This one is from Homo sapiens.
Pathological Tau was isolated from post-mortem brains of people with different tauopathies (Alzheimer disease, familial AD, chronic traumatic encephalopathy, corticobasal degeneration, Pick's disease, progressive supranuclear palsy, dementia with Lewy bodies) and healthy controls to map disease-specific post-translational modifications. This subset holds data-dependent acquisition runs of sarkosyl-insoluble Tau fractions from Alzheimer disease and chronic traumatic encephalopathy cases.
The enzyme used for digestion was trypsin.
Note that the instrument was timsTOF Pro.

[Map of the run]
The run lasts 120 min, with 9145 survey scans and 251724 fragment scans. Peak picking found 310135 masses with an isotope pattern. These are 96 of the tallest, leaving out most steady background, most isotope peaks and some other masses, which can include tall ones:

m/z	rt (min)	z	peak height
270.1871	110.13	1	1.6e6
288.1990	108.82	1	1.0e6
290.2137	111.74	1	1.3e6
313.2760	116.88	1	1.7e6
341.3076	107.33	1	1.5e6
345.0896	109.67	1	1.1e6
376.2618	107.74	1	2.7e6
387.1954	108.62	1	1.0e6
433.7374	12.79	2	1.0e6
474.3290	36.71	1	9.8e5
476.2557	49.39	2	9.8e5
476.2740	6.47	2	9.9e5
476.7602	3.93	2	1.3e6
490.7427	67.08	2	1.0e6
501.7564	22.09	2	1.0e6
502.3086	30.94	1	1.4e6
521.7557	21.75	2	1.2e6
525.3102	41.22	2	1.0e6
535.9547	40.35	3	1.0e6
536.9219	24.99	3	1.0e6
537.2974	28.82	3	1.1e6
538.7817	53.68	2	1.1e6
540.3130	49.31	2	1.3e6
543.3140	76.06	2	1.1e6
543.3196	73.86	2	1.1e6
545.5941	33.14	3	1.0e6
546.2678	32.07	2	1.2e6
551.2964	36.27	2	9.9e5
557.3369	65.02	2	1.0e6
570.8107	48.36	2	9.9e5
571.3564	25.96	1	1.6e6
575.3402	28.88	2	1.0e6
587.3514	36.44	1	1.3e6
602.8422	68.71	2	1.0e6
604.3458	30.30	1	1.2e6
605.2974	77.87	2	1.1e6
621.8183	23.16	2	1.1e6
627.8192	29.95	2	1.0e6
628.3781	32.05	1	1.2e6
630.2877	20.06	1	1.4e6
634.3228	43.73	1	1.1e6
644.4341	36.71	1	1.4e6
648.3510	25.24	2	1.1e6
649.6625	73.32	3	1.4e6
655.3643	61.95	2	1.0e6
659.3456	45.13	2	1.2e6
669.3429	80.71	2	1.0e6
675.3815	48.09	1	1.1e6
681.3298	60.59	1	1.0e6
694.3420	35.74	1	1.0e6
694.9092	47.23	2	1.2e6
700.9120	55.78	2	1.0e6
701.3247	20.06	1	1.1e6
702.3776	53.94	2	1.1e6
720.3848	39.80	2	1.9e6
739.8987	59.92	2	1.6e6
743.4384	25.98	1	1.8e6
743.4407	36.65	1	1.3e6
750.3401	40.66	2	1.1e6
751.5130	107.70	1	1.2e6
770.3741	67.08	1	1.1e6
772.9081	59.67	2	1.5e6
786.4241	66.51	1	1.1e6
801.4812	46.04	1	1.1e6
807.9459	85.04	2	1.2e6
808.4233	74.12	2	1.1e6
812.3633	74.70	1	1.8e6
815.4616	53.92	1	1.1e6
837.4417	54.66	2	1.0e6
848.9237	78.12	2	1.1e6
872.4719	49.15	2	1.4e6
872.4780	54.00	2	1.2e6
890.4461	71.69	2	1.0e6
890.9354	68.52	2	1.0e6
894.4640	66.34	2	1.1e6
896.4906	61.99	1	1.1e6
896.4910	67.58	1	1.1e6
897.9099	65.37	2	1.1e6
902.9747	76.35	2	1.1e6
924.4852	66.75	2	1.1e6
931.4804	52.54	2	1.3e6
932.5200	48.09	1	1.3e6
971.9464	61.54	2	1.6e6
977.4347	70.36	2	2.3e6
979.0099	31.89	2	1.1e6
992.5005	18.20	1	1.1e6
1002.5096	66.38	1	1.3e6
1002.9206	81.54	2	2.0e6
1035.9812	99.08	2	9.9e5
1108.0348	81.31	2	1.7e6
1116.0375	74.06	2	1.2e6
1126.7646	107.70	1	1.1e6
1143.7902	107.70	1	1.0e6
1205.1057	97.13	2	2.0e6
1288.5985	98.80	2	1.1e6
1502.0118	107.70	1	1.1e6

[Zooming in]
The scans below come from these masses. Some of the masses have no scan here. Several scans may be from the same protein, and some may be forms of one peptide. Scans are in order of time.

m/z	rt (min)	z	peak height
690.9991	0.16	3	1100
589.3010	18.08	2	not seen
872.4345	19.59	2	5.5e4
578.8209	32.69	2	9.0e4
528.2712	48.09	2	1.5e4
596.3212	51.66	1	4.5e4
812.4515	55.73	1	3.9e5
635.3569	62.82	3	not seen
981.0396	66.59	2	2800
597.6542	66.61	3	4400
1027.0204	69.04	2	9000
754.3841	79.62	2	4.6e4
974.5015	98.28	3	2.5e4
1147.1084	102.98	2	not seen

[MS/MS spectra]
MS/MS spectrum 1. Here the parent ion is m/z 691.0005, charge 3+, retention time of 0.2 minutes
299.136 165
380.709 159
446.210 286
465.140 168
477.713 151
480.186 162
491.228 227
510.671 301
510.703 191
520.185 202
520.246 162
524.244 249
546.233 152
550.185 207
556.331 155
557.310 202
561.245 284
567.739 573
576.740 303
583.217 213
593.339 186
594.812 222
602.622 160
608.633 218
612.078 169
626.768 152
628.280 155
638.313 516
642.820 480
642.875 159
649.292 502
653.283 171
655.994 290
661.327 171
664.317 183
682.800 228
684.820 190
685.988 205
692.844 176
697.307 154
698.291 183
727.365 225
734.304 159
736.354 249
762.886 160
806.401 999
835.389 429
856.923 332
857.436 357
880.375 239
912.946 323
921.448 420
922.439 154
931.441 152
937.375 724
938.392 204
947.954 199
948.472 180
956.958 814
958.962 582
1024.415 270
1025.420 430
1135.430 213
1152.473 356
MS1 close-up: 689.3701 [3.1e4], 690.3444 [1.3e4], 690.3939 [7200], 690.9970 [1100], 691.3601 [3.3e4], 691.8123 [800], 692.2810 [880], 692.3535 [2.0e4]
Best candidate: SAAETSAQHAEKDNQMKPK - 0.90
Ions assigned:
| m/z | ion |
|---|---|
| 806.401 | y14 2+ |
| 956.958 | y17 2+ |
| 638.313 | y17 3+ |
| 921.448 | y16 2+ |
| 856.923 | y15 2+ |
| 912.946 | y16-NH3 2+ |
| 727.365 | y12 2+ |
| 594.812 | y10 2+ |
| 947.954 | y17-H2O 2+ |
| 762.886 | y13 2+ |
| 477.713 | b10 2+ |
Probably mixed in: MVQSGGC(pam)SANDSR, 2+, precursor 691.79. Ions: b4 446.210, y6 649.292, y9 937.375, y10 1024.415, y11 1152.473

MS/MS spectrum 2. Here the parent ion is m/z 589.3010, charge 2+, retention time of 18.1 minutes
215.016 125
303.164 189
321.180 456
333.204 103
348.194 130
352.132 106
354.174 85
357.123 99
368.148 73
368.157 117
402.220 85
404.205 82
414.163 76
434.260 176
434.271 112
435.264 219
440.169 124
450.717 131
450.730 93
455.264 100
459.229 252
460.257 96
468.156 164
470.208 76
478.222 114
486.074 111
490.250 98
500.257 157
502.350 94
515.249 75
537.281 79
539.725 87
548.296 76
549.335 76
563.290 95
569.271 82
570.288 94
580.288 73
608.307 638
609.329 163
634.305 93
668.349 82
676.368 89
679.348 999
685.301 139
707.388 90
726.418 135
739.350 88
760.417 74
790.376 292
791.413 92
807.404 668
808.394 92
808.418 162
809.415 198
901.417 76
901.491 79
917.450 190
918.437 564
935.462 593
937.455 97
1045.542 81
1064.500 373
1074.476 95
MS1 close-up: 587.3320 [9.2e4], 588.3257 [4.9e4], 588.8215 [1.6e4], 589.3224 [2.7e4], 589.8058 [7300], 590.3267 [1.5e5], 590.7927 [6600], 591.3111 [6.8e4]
Best candidate: LEQQAC(pam)LSSK - 0.99
Ions assigned:
| m/z | ion |
|---|---|
| 679.348 | y6 |
| 807.404 | y7 |
| 608.307 | y5 |
| 935.462 | y8 |
| 918.437 | y8-NH3 |
| 321.180 | y3 |
| 1064.500 | y9 |
| 790.376 | y7-NH3 |
| 459.229 | y8-H2O 2+ |
| 917.450 | y8-H2O |
| 303.164 | y3-H2O |
| 434.260 | y4 |
| 570.288 | b5 |
| 404.205 | y7 2+ |
| 580.288 | parent-H2O 2+ |

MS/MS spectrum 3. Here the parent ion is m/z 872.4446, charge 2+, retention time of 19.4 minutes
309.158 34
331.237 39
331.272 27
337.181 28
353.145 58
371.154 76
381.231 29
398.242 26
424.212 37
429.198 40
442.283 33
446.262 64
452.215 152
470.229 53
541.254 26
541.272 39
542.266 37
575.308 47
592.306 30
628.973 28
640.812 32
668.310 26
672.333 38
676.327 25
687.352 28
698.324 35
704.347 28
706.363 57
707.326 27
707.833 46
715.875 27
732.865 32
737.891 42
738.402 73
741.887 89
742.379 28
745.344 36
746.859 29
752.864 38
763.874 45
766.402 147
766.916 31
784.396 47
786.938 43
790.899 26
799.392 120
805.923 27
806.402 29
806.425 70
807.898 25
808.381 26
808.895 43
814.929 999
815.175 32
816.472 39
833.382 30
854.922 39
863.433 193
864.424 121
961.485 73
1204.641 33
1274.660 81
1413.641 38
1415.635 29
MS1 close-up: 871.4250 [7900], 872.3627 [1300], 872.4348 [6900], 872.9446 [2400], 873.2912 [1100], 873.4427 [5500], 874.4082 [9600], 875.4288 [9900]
Best candidate: DPGTVANKKEEEDLAK - 0.99
Ions assigned:
| m/z | ion |
|---|---|
| 814.929 | y15 2+ |
| 863.433 | parent-H2O 2+ |
| 452.215 | b5-H2O |
| 766.402 | y14 2+ |
| 799.392 | b15 2+ |
| 1274.660 | y11 |
| 371.154 | b4 |
| 961.485 | y8 |
| 806.425 | y15-NH3 2+ |
| 446.262 | y4 |
| 353.145 | b4-H2O |
| 470.229 | b5 |
| 575.308 | y5 |
| 707.833 | b13 2+ M+1 |
| 763.874 | b14 2+ |
| 737.891 | y13 2+ |
| 429.198 | internal-EDLA |
| 331.237 | y3 |
| 1413.641 | b13 |
| 698.324 | b13-H2O 2+ |
| 640.812 | b12-H2O 2+ |
| 833.382 | y7 |
| 704.347 | y6 |
| 707.326 | b13 2+ |
| 805.923 | y15-H2O 2+ |
| 541.254 | b6 |

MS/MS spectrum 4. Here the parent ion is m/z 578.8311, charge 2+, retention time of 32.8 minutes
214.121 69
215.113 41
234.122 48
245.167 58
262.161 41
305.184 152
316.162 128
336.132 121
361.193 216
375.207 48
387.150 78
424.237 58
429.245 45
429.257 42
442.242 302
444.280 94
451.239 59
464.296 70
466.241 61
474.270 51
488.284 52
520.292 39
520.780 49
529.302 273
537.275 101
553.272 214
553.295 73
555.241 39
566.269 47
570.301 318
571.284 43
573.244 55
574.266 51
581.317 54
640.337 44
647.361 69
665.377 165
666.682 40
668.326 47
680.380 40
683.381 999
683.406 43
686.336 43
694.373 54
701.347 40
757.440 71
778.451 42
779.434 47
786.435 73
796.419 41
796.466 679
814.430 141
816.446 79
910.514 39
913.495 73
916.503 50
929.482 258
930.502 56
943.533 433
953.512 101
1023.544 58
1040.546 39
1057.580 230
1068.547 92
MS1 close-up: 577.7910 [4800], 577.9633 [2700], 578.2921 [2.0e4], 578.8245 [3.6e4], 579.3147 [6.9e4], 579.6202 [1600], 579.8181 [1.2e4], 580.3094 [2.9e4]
Best candidate: VNFLLQHSAK - 0.99
Ions assigned:
| m/z | ion |
|---|---|
| 683.381 | y6 |
| 796.466 | y7 |
| 943.533 | y8 |
| 570.301 | y5 |
| 442.242 | y4 |
| 529.302 | y9 2+ |
| 1057.580 | y9 |
| 361.193 | b3 |
| 553.272 | y5-NH3 |
| 665.377 | y6-H2O |
| 305.184 | y3 |
| 214.121 | b2 |
| 466.241 | internal-LQHS |
| 424.237 | y4-H2O |
| 474.270 | b4 |
| 520.780 | y9-NH3 2+ |
| 779.434 | y7-NH3 |
| 778.451 | y7-H2O |
| 520.292 | y9-H2O 2+ |
| 1040.546 | y9-NH3 |

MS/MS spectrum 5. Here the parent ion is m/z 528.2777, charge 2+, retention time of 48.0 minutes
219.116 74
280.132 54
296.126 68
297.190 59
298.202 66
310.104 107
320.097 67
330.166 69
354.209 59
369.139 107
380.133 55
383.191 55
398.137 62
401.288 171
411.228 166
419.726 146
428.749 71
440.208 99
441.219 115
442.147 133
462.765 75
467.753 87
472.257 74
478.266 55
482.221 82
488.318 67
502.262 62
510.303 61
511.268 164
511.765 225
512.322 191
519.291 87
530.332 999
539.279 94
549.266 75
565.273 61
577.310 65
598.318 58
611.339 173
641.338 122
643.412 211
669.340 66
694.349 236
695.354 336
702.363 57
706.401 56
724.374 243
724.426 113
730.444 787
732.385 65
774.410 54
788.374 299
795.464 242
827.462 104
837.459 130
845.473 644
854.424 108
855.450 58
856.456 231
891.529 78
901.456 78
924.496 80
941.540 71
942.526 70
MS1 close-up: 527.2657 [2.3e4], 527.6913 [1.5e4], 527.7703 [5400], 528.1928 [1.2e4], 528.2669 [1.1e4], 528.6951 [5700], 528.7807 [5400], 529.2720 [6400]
Best candidate: MEALSLYTK - 0.90
Ions assigned:
| m/z | ion |
|---|---|
| 795.464 | y7 |
| 611.339 | y5 |
| 411.228 | y3 |
| 724.426 | y6 |
| 924.496 | y8 |
| 706.401 | y6-H2O |

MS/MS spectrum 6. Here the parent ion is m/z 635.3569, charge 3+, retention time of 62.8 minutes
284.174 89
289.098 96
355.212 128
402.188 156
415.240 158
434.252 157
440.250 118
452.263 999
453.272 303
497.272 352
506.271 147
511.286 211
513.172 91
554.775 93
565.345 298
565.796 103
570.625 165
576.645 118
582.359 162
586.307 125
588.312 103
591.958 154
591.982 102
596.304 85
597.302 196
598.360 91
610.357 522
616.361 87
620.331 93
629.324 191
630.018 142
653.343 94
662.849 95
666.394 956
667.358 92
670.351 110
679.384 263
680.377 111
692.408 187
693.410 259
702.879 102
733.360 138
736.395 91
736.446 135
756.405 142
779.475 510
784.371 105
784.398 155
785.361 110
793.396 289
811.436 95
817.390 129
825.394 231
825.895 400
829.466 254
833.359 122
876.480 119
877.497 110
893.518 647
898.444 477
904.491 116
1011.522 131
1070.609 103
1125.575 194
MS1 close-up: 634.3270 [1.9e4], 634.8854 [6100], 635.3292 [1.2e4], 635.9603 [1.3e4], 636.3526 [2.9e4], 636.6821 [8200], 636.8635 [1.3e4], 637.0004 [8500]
Best candidate: LPQTAVC(pam)NLNITLPAHK - 0.95
Ions assigned:
| m/z | ion |
|---|---|
| 452.263 | y4 |
| 666.394 | y6 |
| 893.518 | y8 |
| 610.357 | b6 |
| 779.475 | y7 |
| 898.444 | b8 |
| 497.272 | internal-PQTAV |
| 565.345 | y5 |
| 511.286 | b5 |
| 1125.575 | b10 |
| 582.359 | a6 |
| 434.252 | y4-H2O |
| 784.398 | b7 |
| 756.405 | a7 |
| 1011.522 | b9 |
| 355.212 | y3 |
| 876.480 | y8-NH3 |
| 440.250 | b4 |
| 289.098 | internal-C(pam)N |
| 284.174 | y2 |

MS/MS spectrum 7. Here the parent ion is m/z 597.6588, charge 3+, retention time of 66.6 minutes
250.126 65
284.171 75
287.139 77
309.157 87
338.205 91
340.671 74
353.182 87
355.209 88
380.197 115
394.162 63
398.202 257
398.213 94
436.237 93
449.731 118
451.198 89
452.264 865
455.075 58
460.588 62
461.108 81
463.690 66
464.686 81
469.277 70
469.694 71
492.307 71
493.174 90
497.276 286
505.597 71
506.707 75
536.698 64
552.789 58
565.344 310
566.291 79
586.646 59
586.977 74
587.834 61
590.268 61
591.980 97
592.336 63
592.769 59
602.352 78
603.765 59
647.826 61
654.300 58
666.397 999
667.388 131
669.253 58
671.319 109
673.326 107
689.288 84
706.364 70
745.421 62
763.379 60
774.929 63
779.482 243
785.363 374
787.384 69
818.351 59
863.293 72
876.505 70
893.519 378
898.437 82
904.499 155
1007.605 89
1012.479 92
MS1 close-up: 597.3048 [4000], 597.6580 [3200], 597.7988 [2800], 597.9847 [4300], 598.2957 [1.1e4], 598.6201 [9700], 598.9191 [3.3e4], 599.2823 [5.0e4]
Against scan 6, the neutral mass is about 113.09 Da lighter. Recurring here: that scan's y2, y3, y4, y5, y6, y7 and y8. Moved by the same mass: that scan's b6 to 497.276 (b5 here), b7 to 671.319 (b6 here), b8 to 785.363 (b7 here), b9 to 898.437 (b8 here), b10 to 1012.479 (b9 here).
Best candidate: PQTAVC(pam)NLNITLPAHK - 0.99
Ions assigned:
| m/z | ion |
|---|---|
| 666.397 | y6 |
| 452.264 | y4 |
| 893.519 | y8 |
| 785.363 | b7 |
| 565.344 | y5 |
| 497.276 | b5 |
| 398.202 | b4 |
| 779.482 | y7 |
| 380.197 | b4-H2O |
| 671.319 | b6 |
| 591.980 | parent-NH3 3+ |
| 1012.479 | b9 |
| 355.209 | y3 |
| 309.157 | b3-H2O |
| 898.437 | b8 |
| 284.171 | y2 |
| 469.277 | a5 |
| 876.505 | y8-NH3 |
| 654.300 | b6-NH3 |

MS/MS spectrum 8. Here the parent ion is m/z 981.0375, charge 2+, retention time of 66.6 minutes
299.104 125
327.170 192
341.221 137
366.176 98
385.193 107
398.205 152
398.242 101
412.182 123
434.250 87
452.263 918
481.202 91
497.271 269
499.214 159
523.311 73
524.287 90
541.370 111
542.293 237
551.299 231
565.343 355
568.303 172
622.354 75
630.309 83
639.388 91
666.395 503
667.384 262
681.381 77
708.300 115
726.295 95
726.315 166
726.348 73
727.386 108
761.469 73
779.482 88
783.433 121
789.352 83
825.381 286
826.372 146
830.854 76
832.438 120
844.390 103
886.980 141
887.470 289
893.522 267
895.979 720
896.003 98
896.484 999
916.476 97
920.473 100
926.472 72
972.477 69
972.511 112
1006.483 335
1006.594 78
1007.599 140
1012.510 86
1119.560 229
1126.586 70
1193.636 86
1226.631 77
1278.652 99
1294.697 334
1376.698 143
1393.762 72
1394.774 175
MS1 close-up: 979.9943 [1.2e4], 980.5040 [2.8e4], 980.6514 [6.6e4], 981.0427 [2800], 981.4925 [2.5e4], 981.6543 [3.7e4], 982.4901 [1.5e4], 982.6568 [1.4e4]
Compared with scan 6, the neutral mass is about 57.01 Da heavier. The peaks in common include scan 6's y4, y5, y6, y7 and y8. Shifted by that mass: scan 6's b4 to 497.271 (b5 here), b5 to 568.303 (b6 here), b6 to 667.384 (b7 here).
Best candidate: GLPQTAVC(pam)NLNITLPAHK - 0.99
Ions assigned:
| m/z | ion |
|---|---|
| 896.484 | y16 2+ M+1 |
| 452.263 | y4 |
| 895.979 | y16 2+ |
| 666.395 | y6 |
| 565.343 | y5 |
| 1294.697 | y11 |
| 887.470 | y16-NH3 2+ |
| 497.271 | b5 |
| 893.522 | y8 |
| 667.384 | b7 |
| 327.170 | internal-PQT |
| 568.303 | b6 |
| 398.205 | internal-PQTA |
| 886.980 | y16-H2O 2+ |
| 341.221 | internal-LNI |
| 783.433 | y14 2+ |
| 972.511 | parent-NH3 2+ |
| 1278.652 | b12-NH3 |
| 639.388 | a7 |
| 779.482 | y7 |
| 434.250 | y4-H2O |
| 1006.594 | y9 |
| 761.469 | y7-H2O |
| 1393.762 | y12 |

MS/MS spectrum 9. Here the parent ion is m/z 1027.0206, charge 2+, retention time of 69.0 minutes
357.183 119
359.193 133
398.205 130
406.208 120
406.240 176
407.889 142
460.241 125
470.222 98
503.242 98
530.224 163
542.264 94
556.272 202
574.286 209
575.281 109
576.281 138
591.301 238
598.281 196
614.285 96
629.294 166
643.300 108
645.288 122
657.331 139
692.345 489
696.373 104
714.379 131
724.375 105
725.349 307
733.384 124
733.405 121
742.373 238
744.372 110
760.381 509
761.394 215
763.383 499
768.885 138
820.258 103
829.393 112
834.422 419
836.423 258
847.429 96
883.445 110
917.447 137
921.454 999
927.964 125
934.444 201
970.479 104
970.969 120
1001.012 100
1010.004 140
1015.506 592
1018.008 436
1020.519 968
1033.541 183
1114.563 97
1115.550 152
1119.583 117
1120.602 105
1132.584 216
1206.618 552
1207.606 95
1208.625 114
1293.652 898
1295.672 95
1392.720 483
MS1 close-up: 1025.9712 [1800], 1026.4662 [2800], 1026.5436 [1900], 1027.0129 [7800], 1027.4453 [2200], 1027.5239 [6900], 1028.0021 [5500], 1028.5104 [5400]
Best candidate: ISSATNSVSSVVSAATDTVEK - 0.99
Ions assigned:
| m/z | ion |
|---|---|
| 921.454 | y9 |
| 1020.519 | y10 |
| 1293.652 | y13 |
| 1015.506 | b11-H2O |
| 1206.618 | y12 |
| 760.381 | b8 |
| 763.383 | y7 |
| 692.345 | y6 |
| 1392.720 | y14 |
| 1018.008 | parent-H2O 2+ |
| 834.422 | y8 |
| 591.301 | y5 |
| 742.373 | b8-H2O |
| 1132.584 | b12 |
| 574.286 | b6 |
| 556.272 | b6-H2O |
| 934.444 | b10 |
| 1115.550 | b12-NH3 |
| 359.193 | b4 |
| 460.241 | b5 |
| 1119.583 | y11 |
| 883.445 | y18 2+ |
| 643.300 | b7-H2O |
| 970.479 | y20 2+ |
| 1114.563 | b12-H2O |

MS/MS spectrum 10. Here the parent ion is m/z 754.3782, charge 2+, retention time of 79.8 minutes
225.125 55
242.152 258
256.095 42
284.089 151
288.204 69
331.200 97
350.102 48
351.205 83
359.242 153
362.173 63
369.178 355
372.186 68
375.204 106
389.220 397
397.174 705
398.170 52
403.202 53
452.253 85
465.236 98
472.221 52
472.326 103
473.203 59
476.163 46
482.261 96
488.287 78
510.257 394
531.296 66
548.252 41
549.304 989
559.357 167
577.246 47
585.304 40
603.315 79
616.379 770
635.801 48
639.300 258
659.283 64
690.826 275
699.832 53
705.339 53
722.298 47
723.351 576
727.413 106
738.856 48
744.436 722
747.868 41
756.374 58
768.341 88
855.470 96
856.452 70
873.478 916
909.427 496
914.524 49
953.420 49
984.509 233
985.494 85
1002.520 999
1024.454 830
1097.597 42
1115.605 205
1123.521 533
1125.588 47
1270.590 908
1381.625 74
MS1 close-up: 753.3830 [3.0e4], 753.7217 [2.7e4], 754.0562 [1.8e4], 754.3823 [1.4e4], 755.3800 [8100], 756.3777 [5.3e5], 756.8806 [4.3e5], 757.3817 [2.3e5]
Best candidate: DSMM(ox)IEELLVPSK - 0.35 or DSM(ox)MIEELLVPSK - 0.15 or EFVDSGEKGRDLR - 0.10 or something unlisted - 0.40
Ions assigned, assuming the first:
| m/z | ion |
|---|---|
| 331.200 | y3 |
| 914.524 | y8 |

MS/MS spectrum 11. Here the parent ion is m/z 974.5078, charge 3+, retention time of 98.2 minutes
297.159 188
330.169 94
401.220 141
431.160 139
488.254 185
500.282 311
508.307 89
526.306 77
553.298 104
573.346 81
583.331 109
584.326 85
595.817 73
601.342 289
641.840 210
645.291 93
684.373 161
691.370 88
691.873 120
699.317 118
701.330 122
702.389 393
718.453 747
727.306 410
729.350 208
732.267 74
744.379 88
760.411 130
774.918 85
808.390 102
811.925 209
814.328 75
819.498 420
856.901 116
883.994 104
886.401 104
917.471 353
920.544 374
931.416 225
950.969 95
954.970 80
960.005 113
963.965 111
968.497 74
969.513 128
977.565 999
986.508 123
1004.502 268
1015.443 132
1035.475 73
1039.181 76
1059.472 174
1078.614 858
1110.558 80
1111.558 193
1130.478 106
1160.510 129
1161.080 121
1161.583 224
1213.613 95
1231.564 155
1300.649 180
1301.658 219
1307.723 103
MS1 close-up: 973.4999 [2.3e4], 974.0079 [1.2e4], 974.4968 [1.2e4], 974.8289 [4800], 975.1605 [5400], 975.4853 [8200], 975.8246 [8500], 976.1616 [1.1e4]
Best candidate: LLC(pam)SITGGTSPAQWEDITGTTPLTFIK - 0.99
Ions assigned:
| m/z | ion |
|---|---|
| 977.565 | y9 |
| 1078.614 | y10 |
| 718.453 | y6 |
| 819.498 | y7 |
| 727.306 | internal-PAQWED |
| 702.389 | b6 |
| 920.544 | y8 |
| 917.471 | b9 |
| 601.342 | b5 |
| 1004.502 | b10 |
| 1161.583 | y22 2+ M+1 |
| 1301.658 | b13 M+1 |
| 488.254 | b4 |
| 1300.649 | b13 |
| 684.373 | b6-H2O |
| 401.220 | b3 |
| 986.508 | b10-H2O |
| 1161.080 | y22 2+ |
| 583.331 | b5-H2O |
| 950.969 | y17-NH3 2+ |
| 508.307 | y4 |
| 573.346 | a5 |
| 1110.558 | y21 2+ |
| 968.497 | parent-H2O 3+ |

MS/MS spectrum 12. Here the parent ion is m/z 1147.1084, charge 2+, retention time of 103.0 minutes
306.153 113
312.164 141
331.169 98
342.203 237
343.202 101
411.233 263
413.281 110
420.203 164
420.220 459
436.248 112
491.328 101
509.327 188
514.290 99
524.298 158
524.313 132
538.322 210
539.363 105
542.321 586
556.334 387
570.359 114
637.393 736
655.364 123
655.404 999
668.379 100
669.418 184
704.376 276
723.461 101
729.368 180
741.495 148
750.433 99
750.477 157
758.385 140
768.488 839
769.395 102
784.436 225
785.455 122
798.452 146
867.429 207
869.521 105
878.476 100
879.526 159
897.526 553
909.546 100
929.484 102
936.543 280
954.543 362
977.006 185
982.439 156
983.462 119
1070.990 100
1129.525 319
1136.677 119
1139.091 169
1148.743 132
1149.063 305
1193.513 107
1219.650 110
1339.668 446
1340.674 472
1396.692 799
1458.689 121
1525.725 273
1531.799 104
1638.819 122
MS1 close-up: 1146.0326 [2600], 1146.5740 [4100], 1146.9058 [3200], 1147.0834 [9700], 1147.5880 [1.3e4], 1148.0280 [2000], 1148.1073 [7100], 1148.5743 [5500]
Best candidate: IDIVTLLEGPIFDYGNISGTR - 0.99
Ions assigned:
| m/z | ion |
|---|---|
| 655.404 | b6 |
| 768.488 | b7 |
| 1396.692 | y13 |
| 637.393 | b6-H2O |
| 542.321 | b5 |
| 897.526 | b8 |
| 1340.674 | y12 M+1 |
| 420.220 | y4 |
| 1339.668 | y12 |
| 954.543 | b9 |
| 1129.525 | y10 |
| 936.543 | b9-H2O |
| 704.376 | y7 |
| 1525.725 | y14 |
| 342.203 | b3 |
| 867.429 | y8 |
| 879.526 | b8-H2O |
| 750.477 | b7-H2O |
| 524.313 | b5-H2O |
| 1638.819 | y15 |

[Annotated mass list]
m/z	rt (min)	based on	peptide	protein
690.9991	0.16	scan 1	SAAETSAQHAEKDNQMKPK	ANK3
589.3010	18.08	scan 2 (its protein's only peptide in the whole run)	LEQQAC(pam)LSSK	SPOCK2 (rests on one peptide)
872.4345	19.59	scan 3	DPGTVANKKEEEDLAK	STAM
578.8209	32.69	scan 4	VNFLLQHSAK	ANK3
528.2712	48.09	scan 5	MEALSLYTK	STAM
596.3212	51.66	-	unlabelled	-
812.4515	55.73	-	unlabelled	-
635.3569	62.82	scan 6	LPQTAVC(pam)NLNITLPAHK	ANK3
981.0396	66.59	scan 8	GLPQTAVC(pam)NLNITLPAHK	ANK3
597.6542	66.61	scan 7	PQTAVC(pam)NLNITLPAHK	ANK3
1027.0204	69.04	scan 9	ISSATNSVSSVVSAATDTVEK	ANK3
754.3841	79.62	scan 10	DSMM(ox)IEELLVPSK (only a guess)	ANK3, if the peptide is right
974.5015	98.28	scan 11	LLC(pam)SITGGTSPAQWEDITGTTPLTFIK	ANK3
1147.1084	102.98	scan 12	IDIVTLLEGPIFDYGNISGTR	ANK3

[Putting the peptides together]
- Scans 1, 4, 6, 7, 8, 9, 11 and 12: 8 peptides of Ankyrin-3 (ANK3, Q12955). These scans cover residues 746-755, 1244-1270, 1423-1440, 1745-1765, 2307-2325 and 4164-4184 of its 4377 residues. Scan 10 may belong here too.
- Scans 3 and 5: 2 peptides of Signal transducing adapter molecule 1 (STAM, Q92783). These scans cover residues 163-178 and 365-373 of its 540 residues.